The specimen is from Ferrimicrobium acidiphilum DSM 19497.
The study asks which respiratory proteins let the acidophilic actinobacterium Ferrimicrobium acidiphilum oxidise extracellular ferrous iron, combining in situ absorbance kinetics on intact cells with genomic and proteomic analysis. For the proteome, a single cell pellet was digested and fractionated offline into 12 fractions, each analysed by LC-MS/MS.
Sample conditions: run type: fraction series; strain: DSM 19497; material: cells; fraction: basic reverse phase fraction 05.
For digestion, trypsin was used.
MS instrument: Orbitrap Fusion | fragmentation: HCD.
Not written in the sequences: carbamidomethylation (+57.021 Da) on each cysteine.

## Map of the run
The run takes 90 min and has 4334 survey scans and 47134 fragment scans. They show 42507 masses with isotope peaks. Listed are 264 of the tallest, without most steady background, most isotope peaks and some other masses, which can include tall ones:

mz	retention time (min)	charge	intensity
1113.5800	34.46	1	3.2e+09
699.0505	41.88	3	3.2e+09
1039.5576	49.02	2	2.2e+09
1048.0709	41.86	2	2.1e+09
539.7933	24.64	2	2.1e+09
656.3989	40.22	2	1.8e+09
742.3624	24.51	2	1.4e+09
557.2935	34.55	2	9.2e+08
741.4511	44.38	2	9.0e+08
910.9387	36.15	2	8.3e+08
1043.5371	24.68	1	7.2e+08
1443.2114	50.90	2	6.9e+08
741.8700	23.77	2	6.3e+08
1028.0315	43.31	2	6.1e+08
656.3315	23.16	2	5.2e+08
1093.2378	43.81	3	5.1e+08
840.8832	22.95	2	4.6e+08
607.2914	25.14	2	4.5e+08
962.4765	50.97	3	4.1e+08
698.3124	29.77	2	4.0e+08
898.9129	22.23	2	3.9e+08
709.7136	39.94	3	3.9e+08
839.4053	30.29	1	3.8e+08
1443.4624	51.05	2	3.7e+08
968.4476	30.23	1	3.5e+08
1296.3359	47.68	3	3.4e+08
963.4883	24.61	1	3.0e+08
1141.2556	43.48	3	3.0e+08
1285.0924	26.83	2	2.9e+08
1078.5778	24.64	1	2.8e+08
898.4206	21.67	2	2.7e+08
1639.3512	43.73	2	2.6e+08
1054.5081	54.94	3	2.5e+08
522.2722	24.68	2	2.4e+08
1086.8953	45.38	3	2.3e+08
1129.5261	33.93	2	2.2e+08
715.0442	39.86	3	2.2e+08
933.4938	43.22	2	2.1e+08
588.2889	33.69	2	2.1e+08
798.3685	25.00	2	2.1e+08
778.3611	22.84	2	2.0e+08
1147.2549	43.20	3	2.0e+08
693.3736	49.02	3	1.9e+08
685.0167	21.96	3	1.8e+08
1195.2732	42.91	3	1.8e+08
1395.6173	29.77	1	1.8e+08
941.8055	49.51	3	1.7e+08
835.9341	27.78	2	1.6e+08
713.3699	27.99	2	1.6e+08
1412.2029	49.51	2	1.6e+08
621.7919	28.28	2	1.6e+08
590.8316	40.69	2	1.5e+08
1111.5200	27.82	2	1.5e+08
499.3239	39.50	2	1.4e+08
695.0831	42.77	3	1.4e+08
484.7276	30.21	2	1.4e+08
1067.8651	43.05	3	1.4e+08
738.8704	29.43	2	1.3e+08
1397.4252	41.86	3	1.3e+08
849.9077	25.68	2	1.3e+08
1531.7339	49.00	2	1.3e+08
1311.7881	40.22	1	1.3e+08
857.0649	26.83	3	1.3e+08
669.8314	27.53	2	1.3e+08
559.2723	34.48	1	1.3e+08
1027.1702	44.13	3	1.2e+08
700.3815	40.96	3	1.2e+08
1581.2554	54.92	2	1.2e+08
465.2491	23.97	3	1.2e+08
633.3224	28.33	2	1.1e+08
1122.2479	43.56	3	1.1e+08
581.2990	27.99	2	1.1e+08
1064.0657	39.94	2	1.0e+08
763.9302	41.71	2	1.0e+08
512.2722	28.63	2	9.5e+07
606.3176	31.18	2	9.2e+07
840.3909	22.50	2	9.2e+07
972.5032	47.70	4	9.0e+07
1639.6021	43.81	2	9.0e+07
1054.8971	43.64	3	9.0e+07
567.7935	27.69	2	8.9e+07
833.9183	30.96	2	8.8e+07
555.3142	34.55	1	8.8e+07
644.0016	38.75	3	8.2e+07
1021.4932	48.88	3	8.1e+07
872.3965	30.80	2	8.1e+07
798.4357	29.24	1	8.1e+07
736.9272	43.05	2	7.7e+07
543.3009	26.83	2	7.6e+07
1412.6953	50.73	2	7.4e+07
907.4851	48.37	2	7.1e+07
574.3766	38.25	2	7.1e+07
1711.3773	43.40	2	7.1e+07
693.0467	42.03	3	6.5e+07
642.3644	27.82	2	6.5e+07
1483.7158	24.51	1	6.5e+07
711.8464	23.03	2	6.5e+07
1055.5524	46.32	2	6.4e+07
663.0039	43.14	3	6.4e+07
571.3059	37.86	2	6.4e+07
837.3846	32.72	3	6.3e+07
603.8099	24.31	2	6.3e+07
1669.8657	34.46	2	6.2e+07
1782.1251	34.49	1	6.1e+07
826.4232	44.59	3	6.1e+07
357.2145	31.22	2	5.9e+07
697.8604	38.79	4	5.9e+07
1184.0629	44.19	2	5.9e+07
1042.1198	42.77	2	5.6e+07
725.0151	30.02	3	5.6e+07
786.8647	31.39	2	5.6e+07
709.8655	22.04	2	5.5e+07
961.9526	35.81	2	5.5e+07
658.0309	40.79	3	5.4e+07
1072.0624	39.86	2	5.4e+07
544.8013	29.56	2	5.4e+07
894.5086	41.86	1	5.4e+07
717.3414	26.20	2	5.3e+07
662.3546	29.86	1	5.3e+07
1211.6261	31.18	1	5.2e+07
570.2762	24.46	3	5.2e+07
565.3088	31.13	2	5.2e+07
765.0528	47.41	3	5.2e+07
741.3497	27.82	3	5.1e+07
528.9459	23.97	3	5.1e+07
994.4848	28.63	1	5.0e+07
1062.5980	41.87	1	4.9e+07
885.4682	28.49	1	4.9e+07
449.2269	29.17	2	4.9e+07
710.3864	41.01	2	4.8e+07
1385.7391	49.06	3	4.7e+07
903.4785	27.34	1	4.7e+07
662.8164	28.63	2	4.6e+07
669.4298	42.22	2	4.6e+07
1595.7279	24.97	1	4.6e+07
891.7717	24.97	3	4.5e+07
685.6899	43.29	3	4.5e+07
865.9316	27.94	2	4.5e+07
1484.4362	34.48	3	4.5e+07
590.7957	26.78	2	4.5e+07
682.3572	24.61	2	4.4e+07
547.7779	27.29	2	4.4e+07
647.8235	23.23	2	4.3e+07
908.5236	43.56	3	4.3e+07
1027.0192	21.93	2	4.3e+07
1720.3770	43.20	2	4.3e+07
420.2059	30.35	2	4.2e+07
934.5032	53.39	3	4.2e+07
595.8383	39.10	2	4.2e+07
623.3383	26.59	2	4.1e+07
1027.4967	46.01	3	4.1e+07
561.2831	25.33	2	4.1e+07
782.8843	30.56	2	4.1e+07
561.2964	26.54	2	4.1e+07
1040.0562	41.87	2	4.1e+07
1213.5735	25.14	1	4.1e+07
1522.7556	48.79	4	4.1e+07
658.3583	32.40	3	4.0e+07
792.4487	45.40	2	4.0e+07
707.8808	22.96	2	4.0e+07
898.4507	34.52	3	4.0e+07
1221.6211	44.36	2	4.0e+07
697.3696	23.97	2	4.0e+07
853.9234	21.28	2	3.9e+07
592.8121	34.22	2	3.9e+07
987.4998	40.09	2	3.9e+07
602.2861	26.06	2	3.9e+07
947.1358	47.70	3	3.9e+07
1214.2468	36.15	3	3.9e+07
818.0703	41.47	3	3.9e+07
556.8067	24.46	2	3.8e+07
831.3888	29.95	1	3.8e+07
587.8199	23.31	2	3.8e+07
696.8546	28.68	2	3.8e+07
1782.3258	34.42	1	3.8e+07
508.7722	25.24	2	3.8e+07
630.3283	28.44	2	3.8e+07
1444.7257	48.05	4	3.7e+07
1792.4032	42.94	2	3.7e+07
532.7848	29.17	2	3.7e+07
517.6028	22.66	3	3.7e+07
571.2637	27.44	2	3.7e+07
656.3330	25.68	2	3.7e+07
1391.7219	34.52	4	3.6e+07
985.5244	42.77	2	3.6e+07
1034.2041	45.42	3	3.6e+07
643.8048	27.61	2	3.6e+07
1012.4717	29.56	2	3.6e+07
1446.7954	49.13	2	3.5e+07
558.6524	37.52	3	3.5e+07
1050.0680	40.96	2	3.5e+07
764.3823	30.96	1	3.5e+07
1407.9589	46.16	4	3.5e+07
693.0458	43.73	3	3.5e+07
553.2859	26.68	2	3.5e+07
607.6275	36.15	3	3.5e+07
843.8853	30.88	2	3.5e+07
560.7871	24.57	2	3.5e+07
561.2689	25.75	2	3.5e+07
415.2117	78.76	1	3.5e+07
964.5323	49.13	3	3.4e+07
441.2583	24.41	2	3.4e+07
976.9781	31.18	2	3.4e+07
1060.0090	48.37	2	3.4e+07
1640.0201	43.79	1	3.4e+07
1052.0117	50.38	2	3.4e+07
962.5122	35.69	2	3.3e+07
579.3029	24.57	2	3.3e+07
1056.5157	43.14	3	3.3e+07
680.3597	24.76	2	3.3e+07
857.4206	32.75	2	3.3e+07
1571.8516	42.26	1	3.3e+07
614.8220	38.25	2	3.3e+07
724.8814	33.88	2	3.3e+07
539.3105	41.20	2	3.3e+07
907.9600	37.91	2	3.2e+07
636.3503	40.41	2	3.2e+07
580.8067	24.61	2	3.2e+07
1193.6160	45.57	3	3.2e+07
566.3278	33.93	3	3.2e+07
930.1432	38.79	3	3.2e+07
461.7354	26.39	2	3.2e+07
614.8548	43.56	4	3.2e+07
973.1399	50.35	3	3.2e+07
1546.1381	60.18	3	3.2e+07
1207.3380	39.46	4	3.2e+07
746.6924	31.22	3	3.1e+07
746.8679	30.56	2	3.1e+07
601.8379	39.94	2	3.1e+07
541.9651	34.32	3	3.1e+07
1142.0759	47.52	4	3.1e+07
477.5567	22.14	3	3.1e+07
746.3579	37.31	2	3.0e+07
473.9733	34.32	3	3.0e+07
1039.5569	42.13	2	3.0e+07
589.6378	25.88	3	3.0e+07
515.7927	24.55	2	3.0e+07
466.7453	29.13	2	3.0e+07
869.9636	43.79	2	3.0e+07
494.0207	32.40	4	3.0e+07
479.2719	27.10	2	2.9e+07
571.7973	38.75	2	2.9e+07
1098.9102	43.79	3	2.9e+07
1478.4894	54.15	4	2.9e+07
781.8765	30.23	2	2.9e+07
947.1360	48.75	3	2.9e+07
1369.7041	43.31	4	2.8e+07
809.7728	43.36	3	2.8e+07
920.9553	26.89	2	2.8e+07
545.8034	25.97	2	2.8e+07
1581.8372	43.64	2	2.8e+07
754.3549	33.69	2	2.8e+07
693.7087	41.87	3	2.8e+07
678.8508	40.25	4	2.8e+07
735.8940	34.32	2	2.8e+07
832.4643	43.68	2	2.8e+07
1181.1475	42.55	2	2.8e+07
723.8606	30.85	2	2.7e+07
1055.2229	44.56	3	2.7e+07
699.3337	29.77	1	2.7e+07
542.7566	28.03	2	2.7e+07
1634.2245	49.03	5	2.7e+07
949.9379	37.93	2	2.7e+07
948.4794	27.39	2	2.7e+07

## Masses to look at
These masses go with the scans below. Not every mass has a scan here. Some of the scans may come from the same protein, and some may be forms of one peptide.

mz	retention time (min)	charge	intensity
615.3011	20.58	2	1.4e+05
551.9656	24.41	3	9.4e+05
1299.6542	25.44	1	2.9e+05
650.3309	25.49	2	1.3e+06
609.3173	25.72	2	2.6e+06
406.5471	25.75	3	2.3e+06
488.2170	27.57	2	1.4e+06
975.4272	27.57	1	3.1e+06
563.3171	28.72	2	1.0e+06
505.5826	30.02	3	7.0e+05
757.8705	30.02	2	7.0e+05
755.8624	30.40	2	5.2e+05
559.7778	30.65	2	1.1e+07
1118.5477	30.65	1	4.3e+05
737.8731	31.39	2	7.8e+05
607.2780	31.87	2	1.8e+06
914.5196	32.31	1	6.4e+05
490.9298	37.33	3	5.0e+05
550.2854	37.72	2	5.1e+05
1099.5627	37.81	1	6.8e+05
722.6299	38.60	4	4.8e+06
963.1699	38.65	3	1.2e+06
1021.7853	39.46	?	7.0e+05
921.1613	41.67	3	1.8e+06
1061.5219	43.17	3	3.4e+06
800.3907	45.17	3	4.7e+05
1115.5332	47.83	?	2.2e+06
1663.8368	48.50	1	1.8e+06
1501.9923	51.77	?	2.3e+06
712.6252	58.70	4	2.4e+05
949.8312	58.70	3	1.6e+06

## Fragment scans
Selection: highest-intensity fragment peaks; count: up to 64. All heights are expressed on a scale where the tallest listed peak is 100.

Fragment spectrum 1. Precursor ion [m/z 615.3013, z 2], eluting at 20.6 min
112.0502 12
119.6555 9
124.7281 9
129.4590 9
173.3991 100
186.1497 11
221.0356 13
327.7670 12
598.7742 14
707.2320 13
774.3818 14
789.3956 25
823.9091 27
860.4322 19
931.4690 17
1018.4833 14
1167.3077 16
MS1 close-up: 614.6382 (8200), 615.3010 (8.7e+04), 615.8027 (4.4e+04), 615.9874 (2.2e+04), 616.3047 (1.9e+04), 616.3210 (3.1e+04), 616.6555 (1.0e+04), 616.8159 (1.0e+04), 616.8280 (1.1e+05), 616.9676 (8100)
What it could be:
#1 NPSAAAANPMASK (confidence 90%)
Protein: Membrane protein insertase YidC (yidC, A0A0D8FU09)
Peak identities: 789.40 is y8 | 860.43 is y9 | 931.47 is y10 | 1018.48 is y11

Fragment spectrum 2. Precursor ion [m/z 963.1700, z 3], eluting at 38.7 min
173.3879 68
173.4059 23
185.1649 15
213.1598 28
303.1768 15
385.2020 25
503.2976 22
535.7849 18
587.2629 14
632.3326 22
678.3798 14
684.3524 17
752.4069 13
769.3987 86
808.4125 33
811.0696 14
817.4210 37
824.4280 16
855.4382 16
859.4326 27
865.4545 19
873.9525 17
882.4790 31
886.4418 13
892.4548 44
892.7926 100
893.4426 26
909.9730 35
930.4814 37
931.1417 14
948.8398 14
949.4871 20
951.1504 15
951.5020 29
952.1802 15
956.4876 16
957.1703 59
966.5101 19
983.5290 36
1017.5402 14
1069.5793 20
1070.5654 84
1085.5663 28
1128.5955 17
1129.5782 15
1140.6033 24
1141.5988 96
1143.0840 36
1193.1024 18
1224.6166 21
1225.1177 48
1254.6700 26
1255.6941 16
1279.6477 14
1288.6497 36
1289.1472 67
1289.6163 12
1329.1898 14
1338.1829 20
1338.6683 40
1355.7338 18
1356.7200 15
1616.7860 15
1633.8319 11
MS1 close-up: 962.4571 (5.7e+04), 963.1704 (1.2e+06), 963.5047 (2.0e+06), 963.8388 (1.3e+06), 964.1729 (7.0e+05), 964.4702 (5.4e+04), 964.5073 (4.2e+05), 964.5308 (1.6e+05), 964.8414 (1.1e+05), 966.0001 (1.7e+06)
What it could be:
#1 VLVGAYDHTIATGSFTLASTLHETVAGR (confidence 99%)
Protein: Uncharacterized protein (FEAC_30370, A0A0D8FPM5)
Peak identities: 185.16 is a2 | 213.16 is b2 | 303.18 is y3 | 385.20 is y7^2 | 503.30 is y5 | 535.78 is y10^2 | 632.33 is y6 | 678.38 is y13^2 | 684.35 is b14-18^2 | 769.40 is y7 | 808.41 is b16-18^2 | 817.42 is b16^2 | 855.44 is b8 | 859.43 is y25^3 | 865.45 is y8-17 | 873.95 is b17^2 | 882.48 is y8 | 892.45 is y26^3 | 892.79 is y26^3 M+1 | 909.97 is y18^2 | 956.49 is b9 | 957.17 is parent-18^3 | 966.51 is y19^2 | 983.53 is y9 | 1069.58 is b10 | 1070.57 is y10 | 1085.57 is y21^2 | 1128.60 is b22^2 | 1140.60 is b11 | 1141.60 is y11 | 1143.08 is y22^2 | 1193.10 is b23^2 | 1224.62 is y23^2 | 1225.12 is y23^2 M+1 | 1254.67 is y12 | 1279.65 is y25-18^2 | 1288.65 is y25^2 | 1289.15 is y25^2 M+1 | 1329.19 is y26-18^2 | 1338.18 is y26^2 | 1355.73 is y13 | 1633.83 is b16

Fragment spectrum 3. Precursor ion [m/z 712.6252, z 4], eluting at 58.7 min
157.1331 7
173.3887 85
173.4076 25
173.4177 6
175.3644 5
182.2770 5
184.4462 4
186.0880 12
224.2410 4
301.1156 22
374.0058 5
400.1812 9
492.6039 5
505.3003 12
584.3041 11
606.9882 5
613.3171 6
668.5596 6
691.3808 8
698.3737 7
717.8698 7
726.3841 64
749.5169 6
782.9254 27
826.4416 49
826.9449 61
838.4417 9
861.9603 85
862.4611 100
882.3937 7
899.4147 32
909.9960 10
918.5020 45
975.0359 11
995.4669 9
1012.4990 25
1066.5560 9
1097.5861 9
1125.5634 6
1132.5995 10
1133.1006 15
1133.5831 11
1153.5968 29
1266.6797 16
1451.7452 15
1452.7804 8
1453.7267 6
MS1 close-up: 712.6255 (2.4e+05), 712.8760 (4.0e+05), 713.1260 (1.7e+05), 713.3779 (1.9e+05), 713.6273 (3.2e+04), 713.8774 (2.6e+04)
What it could be:
#1 ANDVAIADQ[+0.9840]LLASIGQISDIFWETKK (confidence 90%)
Protein: Superoxide dismutase [Ni] (sodN, A0A0D8FWJ3)
Peak identities: 186.09 is b2 | 301.12 is b3 | 400.18 is b4 | 505.30 is y4 | 584.30 is b6 | 691.38 is y5 | 717.87 is y12-17^2 | 726.38 is y12^2 | 782.93 is y13^2 | 826.44 is y14^2 | 826.94 is y14^2 M+1 | 838.44 is y6 | 861.96 is y15^2 | 862.46 is y15^2 M+1 | 882.39 is b9-17 | 899.41 is b9 | 910.00 is y16-17^2 | 918.50 is y16^2 | 975.04 is y17^2 | 995.47 is b10-17 | 1012.50 is b10 | 1066.56 is y8 | 1132.60 is y20^2 | 1133.10 is y20^2 M+1 | 1153.60 is y9 | 1266.68 is y10

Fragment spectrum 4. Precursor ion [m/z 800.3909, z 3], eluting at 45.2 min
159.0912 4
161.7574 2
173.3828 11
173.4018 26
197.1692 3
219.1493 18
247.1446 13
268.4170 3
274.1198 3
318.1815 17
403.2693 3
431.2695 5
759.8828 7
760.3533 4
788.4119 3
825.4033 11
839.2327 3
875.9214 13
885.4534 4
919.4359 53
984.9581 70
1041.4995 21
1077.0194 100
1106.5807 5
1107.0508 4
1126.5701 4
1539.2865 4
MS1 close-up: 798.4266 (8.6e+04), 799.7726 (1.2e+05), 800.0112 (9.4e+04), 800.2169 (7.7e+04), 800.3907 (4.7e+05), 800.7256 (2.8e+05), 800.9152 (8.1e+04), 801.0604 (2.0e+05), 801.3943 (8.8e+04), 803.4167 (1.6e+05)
What it could be:
#1 FVALMSTMSEVLALESDDRER (confidence 90%)
Protein: Putative methyltransferase YrrT (yrrT, A0A0D8FTY1)
Peak identities: 219.15 is a2 | 247.14 is b2 | 318.18 is b3 | 403.27 is a4 | 431.27 is b4 | 759.88 is y13^2 | 825.40 is y14^2 | 875.92 is y15^2 | 919.44 is y16^2 | 984.96 is y17^2 | 1041.50 is y18^2 | 1077.02 is y19^2 | 1126.57 is y20^2

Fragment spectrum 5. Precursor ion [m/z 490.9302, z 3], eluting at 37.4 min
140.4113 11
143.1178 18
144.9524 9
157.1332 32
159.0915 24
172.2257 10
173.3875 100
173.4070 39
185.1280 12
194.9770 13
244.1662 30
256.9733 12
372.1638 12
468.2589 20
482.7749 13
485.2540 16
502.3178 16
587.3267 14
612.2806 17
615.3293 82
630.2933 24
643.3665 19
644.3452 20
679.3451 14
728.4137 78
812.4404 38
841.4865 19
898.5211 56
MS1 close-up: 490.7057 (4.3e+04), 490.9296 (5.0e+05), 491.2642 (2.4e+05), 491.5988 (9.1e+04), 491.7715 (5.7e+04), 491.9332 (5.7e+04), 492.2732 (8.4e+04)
What it could be:
#1 LADSWGILFSHPK (confidence 99%)
Protein: Alkyl hydroperoxide reductase subunit C (FEAC_13370, A0A0D8FU90)
Peak identities: 157.13 is a2 | 159.09 is immonium W | 185.13 is b2 | 244.17 is y2 | 468.26 is y4 | 485.25 is parent-17^3 | 612.28 is b6-18 | 615.33 is y5 | 630.29 is b6 | 679.35 is y12^2 | 728.41 is y6 | 841.49 is y7 | 898.52 is y8

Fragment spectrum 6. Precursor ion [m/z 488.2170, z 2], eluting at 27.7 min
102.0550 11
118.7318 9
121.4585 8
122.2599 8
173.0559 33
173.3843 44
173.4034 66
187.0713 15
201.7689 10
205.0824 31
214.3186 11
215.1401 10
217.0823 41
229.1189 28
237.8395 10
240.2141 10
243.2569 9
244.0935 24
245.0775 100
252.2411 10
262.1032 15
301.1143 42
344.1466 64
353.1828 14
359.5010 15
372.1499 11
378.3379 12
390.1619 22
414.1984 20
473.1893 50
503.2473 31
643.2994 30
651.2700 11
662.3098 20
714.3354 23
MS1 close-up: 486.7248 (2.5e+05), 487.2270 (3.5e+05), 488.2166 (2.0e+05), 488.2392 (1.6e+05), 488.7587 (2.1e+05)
What it could be:
#1 DEVELGAGDA (confidence 99%)
Protein: NADH-quinone oxidoreductase subunit N (nuoN, A0A0D8FXH9)
Peak identities: 102.06 is immonium E | 173.06 is int. GD | 187.07 is y2-18 | 205.08 is y2 | 217.08 is a2 | 229.12 is int. EV | 244.09 is y3-18 | 245.08 is b2 | 262.10 is y3 | 301.11 is int. GAGD | 344.15 is b3 | 372.15 is y5-18 | 390.16 is y5 | 473.19 is b4 | 503.25 is y6 | 643.30 is b6 | 714.34 is b7

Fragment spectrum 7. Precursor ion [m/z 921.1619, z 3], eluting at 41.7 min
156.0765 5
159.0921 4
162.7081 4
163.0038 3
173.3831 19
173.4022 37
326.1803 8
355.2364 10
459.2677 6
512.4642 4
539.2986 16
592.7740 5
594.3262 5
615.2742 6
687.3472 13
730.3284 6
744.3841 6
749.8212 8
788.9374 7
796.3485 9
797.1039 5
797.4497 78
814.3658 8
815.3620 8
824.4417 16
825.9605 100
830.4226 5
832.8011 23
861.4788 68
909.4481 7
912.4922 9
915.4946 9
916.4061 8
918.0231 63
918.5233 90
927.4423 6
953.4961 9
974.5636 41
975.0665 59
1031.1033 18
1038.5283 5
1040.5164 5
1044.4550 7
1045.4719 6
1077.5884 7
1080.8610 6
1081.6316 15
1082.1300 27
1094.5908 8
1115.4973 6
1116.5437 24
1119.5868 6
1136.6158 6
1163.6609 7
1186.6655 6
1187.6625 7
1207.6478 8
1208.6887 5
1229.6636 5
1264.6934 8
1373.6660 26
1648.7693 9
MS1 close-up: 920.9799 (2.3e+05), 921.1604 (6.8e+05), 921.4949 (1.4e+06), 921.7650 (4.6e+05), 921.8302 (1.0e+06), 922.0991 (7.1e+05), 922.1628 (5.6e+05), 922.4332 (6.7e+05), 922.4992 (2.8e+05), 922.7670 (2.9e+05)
What it could be:
#1 YADSYTLILAGPPSPFAIGNTRPLAR (confidence 90%)
Protein: Cysteine-rich secretory protein family protein (FEAC_13360, A0A0D8FV72)
Peak identities: 355.24 is int. ILAG | 788.94 is y15-17^2 | 796.35 is b7-18 | 797.45 is y15^2 | 814.37 is b7 | 815.36 is b7 M+1 | 825.96 is y16^2 | 861.48 is y17^2 | 915.49 is parent-17^3 | 918.02 is y18^2 | 918.52 is y18^2 M+1 | 927.44 is b8 | 974.56 is y19^2 | 975.07 is y19^2 M+1 | 1031.10 is y20^2 | 1081.63 is y21^2 | 1082.13 is y21^2 M+1

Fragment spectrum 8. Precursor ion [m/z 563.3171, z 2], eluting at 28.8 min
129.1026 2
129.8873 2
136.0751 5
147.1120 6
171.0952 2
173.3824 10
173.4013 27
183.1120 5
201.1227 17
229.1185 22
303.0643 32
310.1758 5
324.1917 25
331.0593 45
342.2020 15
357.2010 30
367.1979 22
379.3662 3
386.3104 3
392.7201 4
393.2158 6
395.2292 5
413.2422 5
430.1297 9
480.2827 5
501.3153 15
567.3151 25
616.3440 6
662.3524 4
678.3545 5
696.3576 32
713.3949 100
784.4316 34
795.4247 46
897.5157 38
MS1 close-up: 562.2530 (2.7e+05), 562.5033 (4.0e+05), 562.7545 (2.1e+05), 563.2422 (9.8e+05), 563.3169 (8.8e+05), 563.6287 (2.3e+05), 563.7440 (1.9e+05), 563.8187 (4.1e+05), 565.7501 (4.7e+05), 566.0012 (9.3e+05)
What it could be:
#1 EVLAPDAALAR (confidence 99%)
Protein: Phenylalanine--tRNA ligase beta subunit (pheT, A0A0D8FSR6)
Peak identities: 201.12 is a2 | 229.12 is b2 | 324.19 is b3-18 | 342.20 is b3 | 357.20 is y7^2 | 392.72 is y8^2 | 395.23 is b4-18 | 413.24 is b4 | 501.32 is y5 | 616.34 is y6 | 696.36 is b7 | 713.39 is y7 | 784.43 is y8 | 897.52 is y9

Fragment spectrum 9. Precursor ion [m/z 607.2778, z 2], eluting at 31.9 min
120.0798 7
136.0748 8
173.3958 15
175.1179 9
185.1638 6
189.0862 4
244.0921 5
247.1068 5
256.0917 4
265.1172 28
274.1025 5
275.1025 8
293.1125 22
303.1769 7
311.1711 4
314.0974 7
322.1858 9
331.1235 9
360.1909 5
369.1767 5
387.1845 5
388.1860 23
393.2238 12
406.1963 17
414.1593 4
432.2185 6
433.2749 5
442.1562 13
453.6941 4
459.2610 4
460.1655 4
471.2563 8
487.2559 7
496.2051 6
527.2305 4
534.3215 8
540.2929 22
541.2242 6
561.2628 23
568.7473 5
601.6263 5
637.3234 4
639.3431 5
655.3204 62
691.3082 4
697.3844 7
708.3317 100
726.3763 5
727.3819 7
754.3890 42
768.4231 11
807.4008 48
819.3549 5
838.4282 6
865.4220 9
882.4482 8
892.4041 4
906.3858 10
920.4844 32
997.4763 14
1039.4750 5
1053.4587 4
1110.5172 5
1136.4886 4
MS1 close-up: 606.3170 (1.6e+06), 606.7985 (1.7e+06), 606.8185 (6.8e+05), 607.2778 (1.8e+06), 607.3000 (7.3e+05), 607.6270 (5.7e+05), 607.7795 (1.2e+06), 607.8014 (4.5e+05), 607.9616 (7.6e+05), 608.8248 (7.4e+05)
What it could be:
#1 ESDQVDFAFR (confidence 99%)
Protein: ATP-dependent RecD-like DNA helicase (recD2, A0A0D8FR69)
Peak identities: 120.08 is immonium F | 175.12 is y1 | 189.09 is a2 | 314.10 is b3-18 | 322.19 is y2 | 331.12 is int. SDQ | 393.22 is y3 | 442.16 is b4-18 | 460.17 is b4 | 540.29 is y4 | 541.22 is b5-18 | 655.32 is y5 | 754.39 is y6 | 865.42 is y7-17 | 882.45 is y7 | 997.48 is y8
Probable second peptide in the scan: EYLVFEEQR/2 at m/z 606.80, with 293.11 is b2 | 303.18 is y2 | 406.20 is b3 | 432.22 is y3 | 561.26 is y4 | 708.33 is y5 | 807.40 is y6 | 920.48 is y7

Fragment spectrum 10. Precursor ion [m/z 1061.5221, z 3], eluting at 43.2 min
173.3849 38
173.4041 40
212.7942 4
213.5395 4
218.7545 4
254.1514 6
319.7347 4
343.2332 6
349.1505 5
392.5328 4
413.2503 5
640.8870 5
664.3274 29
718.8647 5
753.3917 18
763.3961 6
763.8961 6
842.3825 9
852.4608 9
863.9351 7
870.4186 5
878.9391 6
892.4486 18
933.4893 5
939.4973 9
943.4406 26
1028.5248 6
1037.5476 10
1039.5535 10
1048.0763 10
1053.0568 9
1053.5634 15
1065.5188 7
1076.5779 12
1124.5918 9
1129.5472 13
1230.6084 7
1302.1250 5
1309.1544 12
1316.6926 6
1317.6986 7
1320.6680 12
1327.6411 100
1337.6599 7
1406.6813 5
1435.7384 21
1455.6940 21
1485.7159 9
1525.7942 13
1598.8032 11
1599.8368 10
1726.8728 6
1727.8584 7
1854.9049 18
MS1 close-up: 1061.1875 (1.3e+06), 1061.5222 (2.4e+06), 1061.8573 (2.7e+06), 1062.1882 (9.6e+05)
What it could be:
#1 ISAVPFHVWSPDVYQGAPTSVTGYMAAMAK picked at isotope +1 (confidence 90%)
Protein: NADH-quinone oxidoreductase subunit N (nuoN, A0A0D8FXH9)
Peak identities: 254.15 is b3-18 | 349.15 is int. YQG | 664.33 is y13^2 | 842.38 is y8 | 863.94 is b15^2 | 892.45 is b16^2 | 943.44 is y9 | 1037.55 is b9 | 1124.59 is b10 | 1129.55 is y11 | 1230.61 is y12 | 1327.64 is y13 | 1337.66 is b25-17^2 | 1435.74 is b13 | 1455.69 is y15 | 1598.80 is b14 | 1726.87 is b15 | 1854.90 is b17

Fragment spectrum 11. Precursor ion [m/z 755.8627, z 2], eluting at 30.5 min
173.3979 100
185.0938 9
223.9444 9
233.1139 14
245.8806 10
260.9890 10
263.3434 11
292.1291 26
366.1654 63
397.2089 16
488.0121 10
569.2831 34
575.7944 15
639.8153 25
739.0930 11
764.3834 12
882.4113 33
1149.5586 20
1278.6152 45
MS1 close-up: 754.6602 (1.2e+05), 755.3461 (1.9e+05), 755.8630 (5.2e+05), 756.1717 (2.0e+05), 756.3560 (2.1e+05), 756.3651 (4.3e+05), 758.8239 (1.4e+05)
What it could be:
#1 VGFHQPESPGLEVD (confidence 90%)
Protein: Phenylalanine--tRNA ligase beta subunit (pheT, A0A0D8FSR6)
Peak identities: 233.11 is y2 | 397.21 is int. PGLE | 569.28 is b5 | 639.82 is b12^2 | 882.41 is b8 | 1278.62 is b12

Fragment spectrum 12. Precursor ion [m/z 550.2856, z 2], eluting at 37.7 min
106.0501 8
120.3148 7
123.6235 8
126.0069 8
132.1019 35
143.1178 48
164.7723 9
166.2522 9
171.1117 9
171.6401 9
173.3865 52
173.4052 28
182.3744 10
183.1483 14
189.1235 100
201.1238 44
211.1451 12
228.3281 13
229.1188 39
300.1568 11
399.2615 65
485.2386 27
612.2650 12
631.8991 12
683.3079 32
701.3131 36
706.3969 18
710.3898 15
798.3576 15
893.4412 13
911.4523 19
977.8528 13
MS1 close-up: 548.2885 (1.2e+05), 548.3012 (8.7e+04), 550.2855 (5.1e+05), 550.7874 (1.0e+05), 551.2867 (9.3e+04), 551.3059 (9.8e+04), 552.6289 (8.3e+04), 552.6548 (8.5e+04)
What it could be:
#1 DLAGGASEPIGL (confidence 99%)
Protein: Phenylalanine--tRNA ligase beta subunit (pheT, A0A0D8FSR6)
Peak identities: 132.10 is y1 | 171.11 is y2-18 | 183.15 is int. PI-28 | 189.12 is y2 | 201.12 is a2 | 211.15 is int. PI | 229.12 is b2 | 300.16 is b3 | 399.26 is y4 | 485.24 is b6 | 683.31 is b8-18 | 701.31 is b8 | 798.36 is b9 | 893.44 is b10-18 | 911.45 is b10

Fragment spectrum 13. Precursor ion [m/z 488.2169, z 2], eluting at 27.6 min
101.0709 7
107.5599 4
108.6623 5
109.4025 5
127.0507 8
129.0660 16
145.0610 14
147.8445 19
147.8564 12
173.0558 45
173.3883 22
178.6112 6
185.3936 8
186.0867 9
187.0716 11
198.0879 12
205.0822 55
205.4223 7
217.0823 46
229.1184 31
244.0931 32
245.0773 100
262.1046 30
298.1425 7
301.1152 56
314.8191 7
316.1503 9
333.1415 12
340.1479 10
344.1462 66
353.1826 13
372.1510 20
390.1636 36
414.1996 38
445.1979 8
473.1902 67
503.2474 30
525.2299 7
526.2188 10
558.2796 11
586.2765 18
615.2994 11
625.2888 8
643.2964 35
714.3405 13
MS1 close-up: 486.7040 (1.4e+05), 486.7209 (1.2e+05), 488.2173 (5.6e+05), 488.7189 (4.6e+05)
The same precursor as scan 6 and at about the same time. Recurring here: that scan's b3, b4, b6, b7, y2, y3, y5 and y6.
What it could be:
#1 DEVELGAGDA (confidence 99%)
Protein: NADH-quinone oxidoreductase subunit N (nuoN, A0A0D8FXH9)
Peak identities: 101.07 is int. GA-28 | 129.07 is int. GA | 145.06 is int. GD-28 | 173.06 is int. GD | 186.09 is int. GAG | 187.07 is y2-18 | 205.08 is y2 | 217.08 is a2 | 229.12 is int. EV | 244.09 is y3-18 | 245.08 is b2 | 262.10 is y3 | 301.12 is int. GAGD | 316.15 is a3 | 333.14 is y4 | 344.15 is b3 | 372.15 is y5-18 | 390.16 is y5 | 445.20 is a4 | 473.19 is b4 | 503.25 is y6 | 558.28 is a5 | 586.28 is b5 | 615.30 is a6 | 625.29 is b6-18 | 643.30 is b6 | 714.34 is b7

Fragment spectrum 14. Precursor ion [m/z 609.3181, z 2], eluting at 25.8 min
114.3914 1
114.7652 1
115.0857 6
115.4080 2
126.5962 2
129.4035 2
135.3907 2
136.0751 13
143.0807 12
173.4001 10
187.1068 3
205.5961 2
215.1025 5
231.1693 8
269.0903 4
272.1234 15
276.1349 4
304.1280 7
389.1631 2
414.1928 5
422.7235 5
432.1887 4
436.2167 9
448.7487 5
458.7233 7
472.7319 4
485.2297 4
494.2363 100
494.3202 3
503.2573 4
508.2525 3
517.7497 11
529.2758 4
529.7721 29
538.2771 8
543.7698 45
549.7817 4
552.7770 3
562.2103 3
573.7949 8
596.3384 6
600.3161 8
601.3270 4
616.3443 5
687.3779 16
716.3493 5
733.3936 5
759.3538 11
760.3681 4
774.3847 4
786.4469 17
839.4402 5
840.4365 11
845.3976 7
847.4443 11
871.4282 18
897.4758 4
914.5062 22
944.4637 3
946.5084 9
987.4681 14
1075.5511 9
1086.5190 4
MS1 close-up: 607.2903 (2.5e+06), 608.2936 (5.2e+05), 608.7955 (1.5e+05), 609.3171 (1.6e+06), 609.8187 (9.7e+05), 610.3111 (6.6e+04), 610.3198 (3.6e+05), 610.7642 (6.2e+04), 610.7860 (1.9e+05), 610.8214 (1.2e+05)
What it could be:
#1 AAEVNHHLDVL (confidence 99%)
Protein: Superoxide dismutase [Ni] (sodN, A0A0D8FWJ3)
Peak identities: 115.09 is a2 | 143.08 is b2 | 187.11 is int. DV-28 | 215.10 is int. DV | 231.17 is y2 | 272.12 is b3 | 485.23 is b5 | 494.24 is b9^2 | 529.28 is y9-18^2 | 529.77 is y9-17^2 | 538.28 is y9^2 | 543.77 is b10^2 | 573.79 is y10^2 | 596.34 is y5 | 600.32 is parent-18^2 | 733.39 is y6 | 759.35 is b7 | 847.44 is y7 | 946.51 is y8 | 987.47 is b9 | 1075.55 is y9 | 1086.52 is b10

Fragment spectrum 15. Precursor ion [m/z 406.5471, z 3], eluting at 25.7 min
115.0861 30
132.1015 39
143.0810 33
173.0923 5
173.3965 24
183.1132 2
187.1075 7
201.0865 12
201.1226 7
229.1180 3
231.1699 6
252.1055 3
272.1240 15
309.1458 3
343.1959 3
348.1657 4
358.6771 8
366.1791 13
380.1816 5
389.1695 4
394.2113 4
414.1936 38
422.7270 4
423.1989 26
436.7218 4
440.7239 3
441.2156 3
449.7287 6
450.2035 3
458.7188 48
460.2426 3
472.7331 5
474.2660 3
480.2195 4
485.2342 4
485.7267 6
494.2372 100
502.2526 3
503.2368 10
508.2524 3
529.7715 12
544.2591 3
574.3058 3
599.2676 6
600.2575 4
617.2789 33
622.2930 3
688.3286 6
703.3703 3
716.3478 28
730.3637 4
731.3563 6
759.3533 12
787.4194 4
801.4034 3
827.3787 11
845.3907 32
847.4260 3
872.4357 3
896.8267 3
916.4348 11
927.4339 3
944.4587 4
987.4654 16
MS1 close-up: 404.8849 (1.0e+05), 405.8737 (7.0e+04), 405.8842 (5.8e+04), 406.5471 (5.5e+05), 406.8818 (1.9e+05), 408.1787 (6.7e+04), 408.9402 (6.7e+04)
Same neutral mass as scan 14, in a different charge state and at about the same time. The peaks in common include that scan's b2, b3, b5, b7, b9, b9^2 and y2.
What it could be:
#1 AAEVNHHLDVL (confidence 99%)
Protein: Superoxide dismutase [Ni] (sodN, A0A0D8FWJ3)
Peak identities: 115.09 is a2 | 132.10 is y1 | 143.08 is b2 | 173.09 is int. AE-28 | 201.09 is int. AE | 201.12 is int. EV-28 | 229.12 is int. EV | 231.17 is y2 | 272.12 is b3 | 366.18 is int. HLD | 380.18 is b7^2 | 389.17 is int. NHH | 436.72 is b8^2 | 480.22 is int. EVNH | 485.23 is b5 | 485.73 is b9-17^2 | 494.24 is b9^2 | 502.25 is int. NHHL | 503.24 is int. HHLD | 529.77 is y9-17^2 | 622.29 is b6 | 731.36 is a7 | 759.35 is b7 | 872.44 is b8 | 987.47 is b9

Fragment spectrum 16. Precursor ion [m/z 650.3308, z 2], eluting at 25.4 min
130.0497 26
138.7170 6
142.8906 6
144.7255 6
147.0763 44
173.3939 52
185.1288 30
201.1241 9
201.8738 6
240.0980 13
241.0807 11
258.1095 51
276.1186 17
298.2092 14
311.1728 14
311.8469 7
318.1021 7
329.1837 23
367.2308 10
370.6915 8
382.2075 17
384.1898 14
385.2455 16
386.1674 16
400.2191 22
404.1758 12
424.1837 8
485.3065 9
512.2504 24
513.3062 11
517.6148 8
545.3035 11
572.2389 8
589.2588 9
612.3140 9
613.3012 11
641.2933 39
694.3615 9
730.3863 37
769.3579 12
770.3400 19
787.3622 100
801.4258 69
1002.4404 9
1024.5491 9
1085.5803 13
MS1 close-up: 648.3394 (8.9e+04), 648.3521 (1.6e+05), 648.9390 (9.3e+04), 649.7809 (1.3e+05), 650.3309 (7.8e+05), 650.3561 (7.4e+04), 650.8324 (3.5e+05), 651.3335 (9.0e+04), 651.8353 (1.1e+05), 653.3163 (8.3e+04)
What it could be:
#1 LAISQPTGGAQEQ (confidence 99%)
Protein: Uncharacterized protein (FEAC_30370, A0A0D8FPM5)
Peak identities: 130.05 is y1-17 | 147.08 is y1 | 185.13 is b2 | 201.12 is int. IS | 258.11 is y2-18 | 276.12 is y2 | 298.21 is b3 | 311.17 is int. ISQ-18 | 329.18 is int. ISQ | 367.23 is b4-18 | 384.19 is int. QPTG | 385.25 is b4 | 386.17 is y3-18 | 400.22 is int. AISQ | 404.18 is y3 | 485.31 is a5 | 512.25 is int. PTGGAQ | 513.31 is b5 | 572.24 is y6-17 | 589.26 is y6 | 769.36 is y8-18 | 770.34 is y8-17 | 787.36 is y8 | 1002.44 is y10 | 1024.55 is b11

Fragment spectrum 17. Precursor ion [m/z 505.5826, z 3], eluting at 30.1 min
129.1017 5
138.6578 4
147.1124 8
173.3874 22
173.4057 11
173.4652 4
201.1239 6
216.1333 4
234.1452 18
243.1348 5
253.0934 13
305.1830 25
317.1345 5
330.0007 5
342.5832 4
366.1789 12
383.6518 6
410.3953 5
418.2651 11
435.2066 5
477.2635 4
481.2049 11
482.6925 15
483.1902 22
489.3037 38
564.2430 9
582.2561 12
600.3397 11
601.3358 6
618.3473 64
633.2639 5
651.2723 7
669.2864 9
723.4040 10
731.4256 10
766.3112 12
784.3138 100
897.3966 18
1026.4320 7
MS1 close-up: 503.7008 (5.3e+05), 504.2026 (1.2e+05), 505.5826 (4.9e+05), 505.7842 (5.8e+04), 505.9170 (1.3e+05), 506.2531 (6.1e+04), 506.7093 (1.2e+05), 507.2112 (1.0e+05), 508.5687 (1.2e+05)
What it could be:
#1 DHLDTSDIEAIASK (confidence 99%)
Protein: ATP-dependent RecD-like DNA helicase (recD2, A0A0D8FR69)
Peak identities: 129.10 is y1-18 | 147.11 is y1 | 201.12 is y4-17^2 | 216.13 is y2-18 | 234.15 is y2 | 243.13 is int. IE | 253.09 is b2 | 305.18 is y3 | 366.18 is b3 | 383.65 is b7-18^2 | 418.27 is y4 | 481.20 is b4 | 489.30 is y5 | 564.24 is b5-18 | 582.26 is b5 | 600.34 is y6-18 | 618.35 is y6 | 651.27 is b6-18 | 669.29 is b6 | 731.43 is y7 | 766.31 is b7-18 | 784.31 is b7 | 897.40 is b8 | 1026.43 is b9

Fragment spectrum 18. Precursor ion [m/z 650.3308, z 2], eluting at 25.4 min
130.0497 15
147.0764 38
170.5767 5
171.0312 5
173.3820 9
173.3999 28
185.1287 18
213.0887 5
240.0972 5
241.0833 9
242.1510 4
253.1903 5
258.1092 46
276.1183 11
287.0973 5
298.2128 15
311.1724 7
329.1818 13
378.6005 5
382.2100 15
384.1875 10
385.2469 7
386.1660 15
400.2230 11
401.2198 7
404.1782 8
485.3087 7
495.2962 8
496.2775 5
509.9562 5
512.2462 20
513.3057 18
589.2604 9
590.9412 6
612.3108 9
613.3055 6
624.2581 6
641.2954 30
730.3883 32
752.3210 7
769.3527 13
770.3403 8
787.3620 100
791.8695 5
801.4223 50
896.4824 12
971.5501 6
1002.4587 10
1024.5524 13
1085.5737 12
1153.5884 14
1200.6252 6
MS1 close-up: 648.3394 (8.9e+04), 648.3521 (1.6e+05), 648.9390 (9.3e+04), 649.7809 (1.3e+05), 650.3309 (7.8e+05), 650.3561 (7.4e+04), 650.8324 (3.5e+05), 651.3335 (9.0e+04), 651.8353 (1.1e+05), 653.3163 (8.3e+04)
Same precursor as scan 16 and at about the same time. Shared peaks include that scan's b5, b11, y1, y2, y3, y6, y8 and y10.
What it could be:
#1 LAISQPTGGAQEQ (confidence 99%)
Protein: Uncharacterized protein (FEAC_30370, A0A0D8FPM5)
Peak identities: 130.05 is y1-17 | 147.08 is y1 | 185.13 is b2 | 258.11 is y2-18 | 276.12 is y2 | 298.21 is b3 | 311.17 is int. ISQ-18 | 329.18 is int. ISQ | 384.19 is int. QPTG | 385.25 is b4 | 386.17 is y3-18 | 400.22 is int. AISQ | 404.18 is y3 | 485.31 is a5 | 495.30 is b5-18 | 496.28 is b5-17 | 512.25 is int. PTGGAQ | 513.31 is b5 | 589.26 is y6 | 769.35 is y8-18 | 770.34 is y8-17 | 787.36 is y8 | 896.48 is b10 | 1002.46 is y10 | 1024.55 is b11 | 1153.59 is b12

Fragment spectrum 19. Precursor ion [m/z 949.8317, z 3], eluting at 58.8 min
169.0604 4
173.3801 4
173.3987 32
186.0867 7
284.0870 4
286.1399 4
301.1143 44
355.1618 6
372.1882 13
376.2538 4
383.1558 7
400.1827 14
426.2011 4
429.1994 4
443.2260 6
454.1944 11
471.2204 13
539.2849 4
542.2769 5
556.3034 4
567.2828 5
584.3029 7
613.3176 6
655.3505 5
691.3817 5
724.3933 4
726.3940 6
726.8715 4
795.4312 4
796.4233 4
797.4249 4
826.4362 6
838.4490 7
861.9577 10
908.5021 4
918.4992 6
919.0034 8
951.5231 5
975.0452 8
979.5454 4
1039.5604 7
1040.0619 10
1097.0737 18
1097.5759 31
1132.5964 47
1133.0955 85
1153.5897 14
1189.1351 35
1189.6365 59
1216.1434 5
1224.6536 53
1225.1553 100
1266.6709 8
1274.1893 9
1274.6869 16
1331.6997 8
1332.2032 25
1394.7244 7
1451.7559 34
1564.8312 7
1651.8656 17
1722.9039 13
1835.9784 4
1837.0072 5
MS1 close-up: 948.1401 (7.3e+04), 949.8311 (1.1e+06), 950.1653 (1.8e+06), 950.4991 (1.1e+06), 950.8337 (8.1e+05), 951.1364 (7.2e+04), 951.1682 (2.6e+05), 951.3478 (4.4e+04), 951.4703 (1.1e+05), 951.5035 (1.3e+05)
The same neutral mass as scan 3, at another charge and at about the same time. Shared peaks include that scan's y6, y9, y10, y14^2, y15^2, y16^2, y17^2 and y20^2.
What it could be:
#1 ANDVAIADQ[+0.9840]LLASIGQISDIFWETKK (confidence 98%)
Protein: Superoxide dismutase [Ni] (sodN, A0A0D8FWJ3)
Peak identities: 169.06 is b2-17 | 186.09 is b2 | 284.09 is b3-17 | 286.14 is int. DVA | 301.11 is b3 | 372.19 is a4 | 376.25 is y3 | 383.16 is b4-17 | 400.18 is b4 | 429.20 is int. IADQ[+0.9840] | 443.23 is a5 | 454.19 is b5-17 | 471.22 is b5 | 567.28 is b6-17 | 584.30 is b6 | 691.38 is y5 | 826.44 is y14^2 | 838.45 is y6 | 861.96 is y15^2 | 918.50 is y16^2 | 919.00 is y16^2 M+1 | 951.52 is y7 | 975.05 is y17^2 | 1039.56 is y18^2 | 1040.06 is y18^2 M+1 | 1097.07 is y19^2 | 1097.58 is y19^2 M+1 | 1132.60 is y20^2 | 1133.10 is y20^2 M+1 | 1153.59 is y9 | 1189.14 is y21^2 | 1189.64 is y21^2 M+1 | 1216.14 is y22-17^2 | 1224.65 is y22^2 | 1225.16 is y22^2 M+1 | 1266.67 is y10 | 1274.19 is y23^2 | 1274.69 is y23^2 M+1 | 1331.70 is y24^2 | 1332.20 is y24^2 M+1 | 1394.72 is y11 | 1451.76 is y12 | 1564.83 is y13 | 1651.87 is y14 | 1722.90 is y15 | 1835.98 is y16

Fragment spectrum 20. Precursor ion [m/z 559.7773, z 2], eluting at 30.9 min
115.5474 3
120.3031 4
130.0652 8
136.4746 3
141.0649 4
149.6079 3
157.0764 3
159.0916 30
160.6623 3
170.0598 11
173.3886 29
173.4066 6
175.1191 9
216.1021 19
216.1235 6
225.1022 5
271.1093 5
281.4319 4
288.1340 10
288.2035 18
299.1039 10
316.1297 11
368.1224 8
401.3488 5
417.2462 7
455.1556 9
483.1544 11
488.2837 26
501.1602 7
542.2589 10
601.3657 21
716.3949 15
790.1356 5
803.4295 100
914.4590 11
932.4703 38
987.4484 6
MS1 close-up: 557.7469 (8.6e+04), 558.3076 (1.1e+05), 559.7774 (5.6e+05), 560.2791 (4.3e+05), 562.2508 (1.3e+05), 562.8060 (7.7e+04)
What it could be:
#1 WESDIAEIR (confidence 99%)
Protein: Alkyl hydroperoxide reductase subunit C (FEAC_13370, A0A0D8FU90)
Peak identities: 159.09 is immonium W | 175.12 is y1 | 288.13 is a2 | 288.20 is y2 | 316.13 is b2 | 417.25 is y3 | 488.28 is y4 | 601.37 is y5 | 716.39 is y6 | 803.43 is y7 | 914.46 is y8-18 | 932.47 is y8

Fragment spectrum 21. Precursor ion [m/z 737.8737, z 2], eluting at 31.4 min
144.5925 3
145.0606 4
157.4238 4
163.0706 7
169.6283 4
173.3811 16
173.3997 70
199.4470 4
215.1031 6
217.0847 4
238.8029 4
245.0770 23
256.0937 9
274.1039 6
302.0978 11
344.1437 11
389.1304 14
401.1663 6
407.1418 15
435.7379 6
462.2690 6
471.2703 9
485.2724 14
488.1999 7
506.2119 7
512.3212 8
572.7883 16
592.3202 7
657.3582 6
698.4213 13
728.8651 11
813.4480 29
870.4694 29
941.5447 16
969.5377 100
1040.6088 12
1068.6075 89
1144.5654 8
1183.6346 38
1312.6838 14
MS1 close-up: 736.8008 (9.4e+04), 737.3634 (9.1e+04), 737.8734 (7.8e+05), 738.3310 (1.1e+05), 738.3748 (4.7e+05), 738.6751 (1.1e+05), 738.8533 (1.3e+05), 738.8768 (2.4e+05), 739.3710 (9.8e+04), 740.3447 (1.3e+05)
What it could be:
#1 LRLESVDGVVDEGS (confidence 99%)
Protein: Phenylalanine--tRNA ligase beta subunit (pheT, A0A0D8FSR6)
Peak identities: 145.06 is y2-18 | 163.07 is y2 | 215.10 is int. VD | 245.08 is int. DE | 274.10 is y3-18 | 302.10 is int. DEG | 344.14 is int. VDE | 389.13 is y4-18 | 401.17 is int. VDEG | 407.14 is y4 | 435.74 is b8^2 | 485.27 is b9^2 | 488.20 is y5-18 | 506.21 is y5 | 512.32 is b4 | 592.32 is b11^2 | 698.42 is b6 | 728.87 is parent-18^2 | 813.45 is b7 | 870.47 is b8 | 941.54 is a9 | 969.54 is b9 | 1040.61 is a10 | 1068.61 is b10 | 1183.63 is b11 | 1312.68 is b12

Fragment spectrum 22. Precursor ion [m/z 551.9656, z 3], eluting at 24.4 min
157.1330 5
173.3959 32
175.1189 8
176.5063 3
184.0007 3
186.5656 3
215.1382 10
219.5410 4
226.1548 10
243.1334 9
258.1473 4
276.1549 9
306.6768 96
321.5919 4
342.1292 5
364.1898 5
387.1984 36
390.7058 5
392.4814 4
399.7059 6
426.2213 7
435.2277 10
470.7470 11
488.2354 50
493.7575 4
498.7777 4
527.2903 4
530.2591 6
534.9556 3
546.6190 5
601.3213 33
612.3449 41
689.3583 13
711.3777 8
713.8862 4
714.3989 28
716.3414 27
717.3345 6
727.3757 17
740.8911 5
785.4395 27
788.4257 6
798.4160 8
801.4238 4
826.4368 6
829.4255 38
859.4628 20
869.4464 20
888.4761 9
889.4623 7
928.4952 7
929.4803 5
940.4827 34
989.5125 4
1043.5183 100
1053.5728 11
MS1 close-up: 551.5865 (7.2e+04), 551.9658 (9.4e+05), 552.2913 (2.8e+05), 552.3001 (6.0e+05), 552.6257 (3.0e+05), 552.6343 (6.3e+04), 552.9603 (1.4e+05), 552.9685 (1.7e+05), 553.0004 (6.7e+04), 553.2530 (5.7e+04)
What it could be:
#1 VQRPTESAAILPDEK (confidence 99%)
Protein: Phenylalanine--tRNA ligase beta subunit (pheT, A0A0D8FSR6)
Peak identities: 258.15 is y2-18 | 276.15 is y2 | 342.13 is int. PDE | 390.71 is b7-18^2 | 399.71 is b7^2 | 426.22 is b8-18^2 | 435.23 is b8^2 | 470.75 is b9^2 | 488.24 is y4 | 527.29 is b10^2 | 601.32 is y5 | 711.38 is b6 | 713.89 is y13^2 | 714.40 is y6 | 785.44 is y7 | 798.42 is b7 | 869.45 is b8 | 940.48 is b9 | 1053.57 is b10

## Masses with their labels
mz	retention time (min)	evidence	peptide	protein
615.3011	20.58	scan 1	NPSAAAANPMASK	yidC
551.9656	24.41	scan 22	VQRPTESAAILPDEK	pheT
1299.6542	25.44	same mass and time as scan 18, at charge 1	LAISQPTGGAQEQ	Uncharacterized protein (A0A0D8FPM5)
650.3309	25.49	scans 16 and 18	LAISQPTGGAQEQ	Uncharacterized protein (A0A0D8FPM5)
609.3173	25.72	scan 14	AAEVNHHLDVL	sodN
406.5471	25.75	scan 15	AAEVNHHLDVL	sodN
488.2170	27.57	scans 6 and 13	DEVELGAGDA	nuoN
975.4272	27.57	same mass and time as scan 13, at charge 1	DEVELGAGDA	nuoN
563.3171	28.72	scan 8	EVLAPDAALAR	pheT
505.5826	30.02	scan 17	DHLDTSDIEAIASK	recD2
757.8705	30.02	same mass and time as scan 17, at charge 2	DHLDTSDIEAIASK	recD2
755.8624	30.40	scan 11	VGFHQPESPGLEVD	pheT
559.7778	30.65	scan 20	WESDIAEIR	Alkyl hydroperoxide reductase subunit C (A0A0D8FU90)
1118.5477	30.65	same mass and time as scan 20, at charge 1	WESDIAEIR	Alkyl hydroperoxide reductase subunit C (A0A0D8FU90)
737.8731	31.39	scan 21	LRLESVDGVVDEGS	pheT
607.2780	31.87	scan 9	ESDQVDFAFR	recD2
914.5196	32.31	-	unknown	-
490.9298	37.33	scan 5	LADSWGILFSHPK	Alkyl hydroperoxide reductase subunit C (A0A0D8FU90)
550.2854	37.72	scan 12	DLAGGASEPIGL	pheT
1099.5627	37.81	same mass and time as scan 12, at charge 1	DLAGGASEPIGL	pheT
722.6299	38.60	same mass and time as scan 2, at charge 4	VLVGAYDHTIATGSFTLASTLHETVAGR	Uncharacterized protein (A0A0D8FPM5)
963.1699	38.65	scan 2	VLVGAYDHTIATGSFTLASTLHETVAGR	Uncharacterized protein (A0A0D8FPM5)
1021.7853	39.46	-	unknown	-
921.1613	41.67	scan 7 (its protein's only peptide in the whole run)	YADSYTLILAGPPSPFAIGNTRPLAR	Cysteine-rich secretory protein family protein (A0A0D8FV72) (rests on one peptide)
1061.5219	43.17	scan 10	ISAVPFHVWSPDVYQGAPTSVTGYMAAMAK picked at isotope +1	nuoN
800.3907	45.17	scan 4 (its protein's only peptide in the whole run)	FVALMSTMSEVLALESDDRER	yrrT (rests on one peptide)
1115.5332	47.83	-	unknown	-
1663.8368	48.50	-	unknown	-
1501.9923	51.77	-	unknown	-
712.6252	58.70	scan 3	ANDVAIADQ[+0.9840]LLASIGQISDIFWETKK	sodN
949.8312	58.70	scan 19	ANDVAIADQ[+0.9840]LLASIGQISDIFWETKK	sodN

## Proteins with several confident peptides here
- Scans 2, 16 and 18: 2 peptides of Uncharacterized protein (FEAC_30370, A0A0D8FPM5). These scans cover residues 128-155 and 175-187 of its 709 residues.
- Scans 3, 14, 15 and 19: 2 peptides of Superoxide dismutase [Ni] (sodN, A0A0D8FWJ3). These scans cover residues 135-145 and 178-203 of its 203 residues.
- Scans 5 and 20: 2 peptides of Alkyl hydroperoxide reductase subunit C (FEAC_13370, A0A0D8FU90). These scans cover residues 26-38 and 79-87 of its 209 residues.
- Scans 6, 10 and 13: 2 peptides of NADH-quinone oxidoreductase subunit N (nuoN, A0A0D8FXH9). These scans cover residues 237-266 and 454-463 of its 519 residues.
- Scans 8, 11, 12, 21 and 22: 5 peptides of Phenylalanine--tRNA ligase beta subunit (pheT, A0A0D8FSR6). These scans cover residues 201-214, 436-446, 535-546, 589-603 and 772-785 of its 807 residues.
- Scans 9 and 17: 2 peptides of ATP-dependent RecD-like DNA helicase (recD2, A0A0D8FR69). These scans cover residues 72-85 and 148-157 of its 522 residues.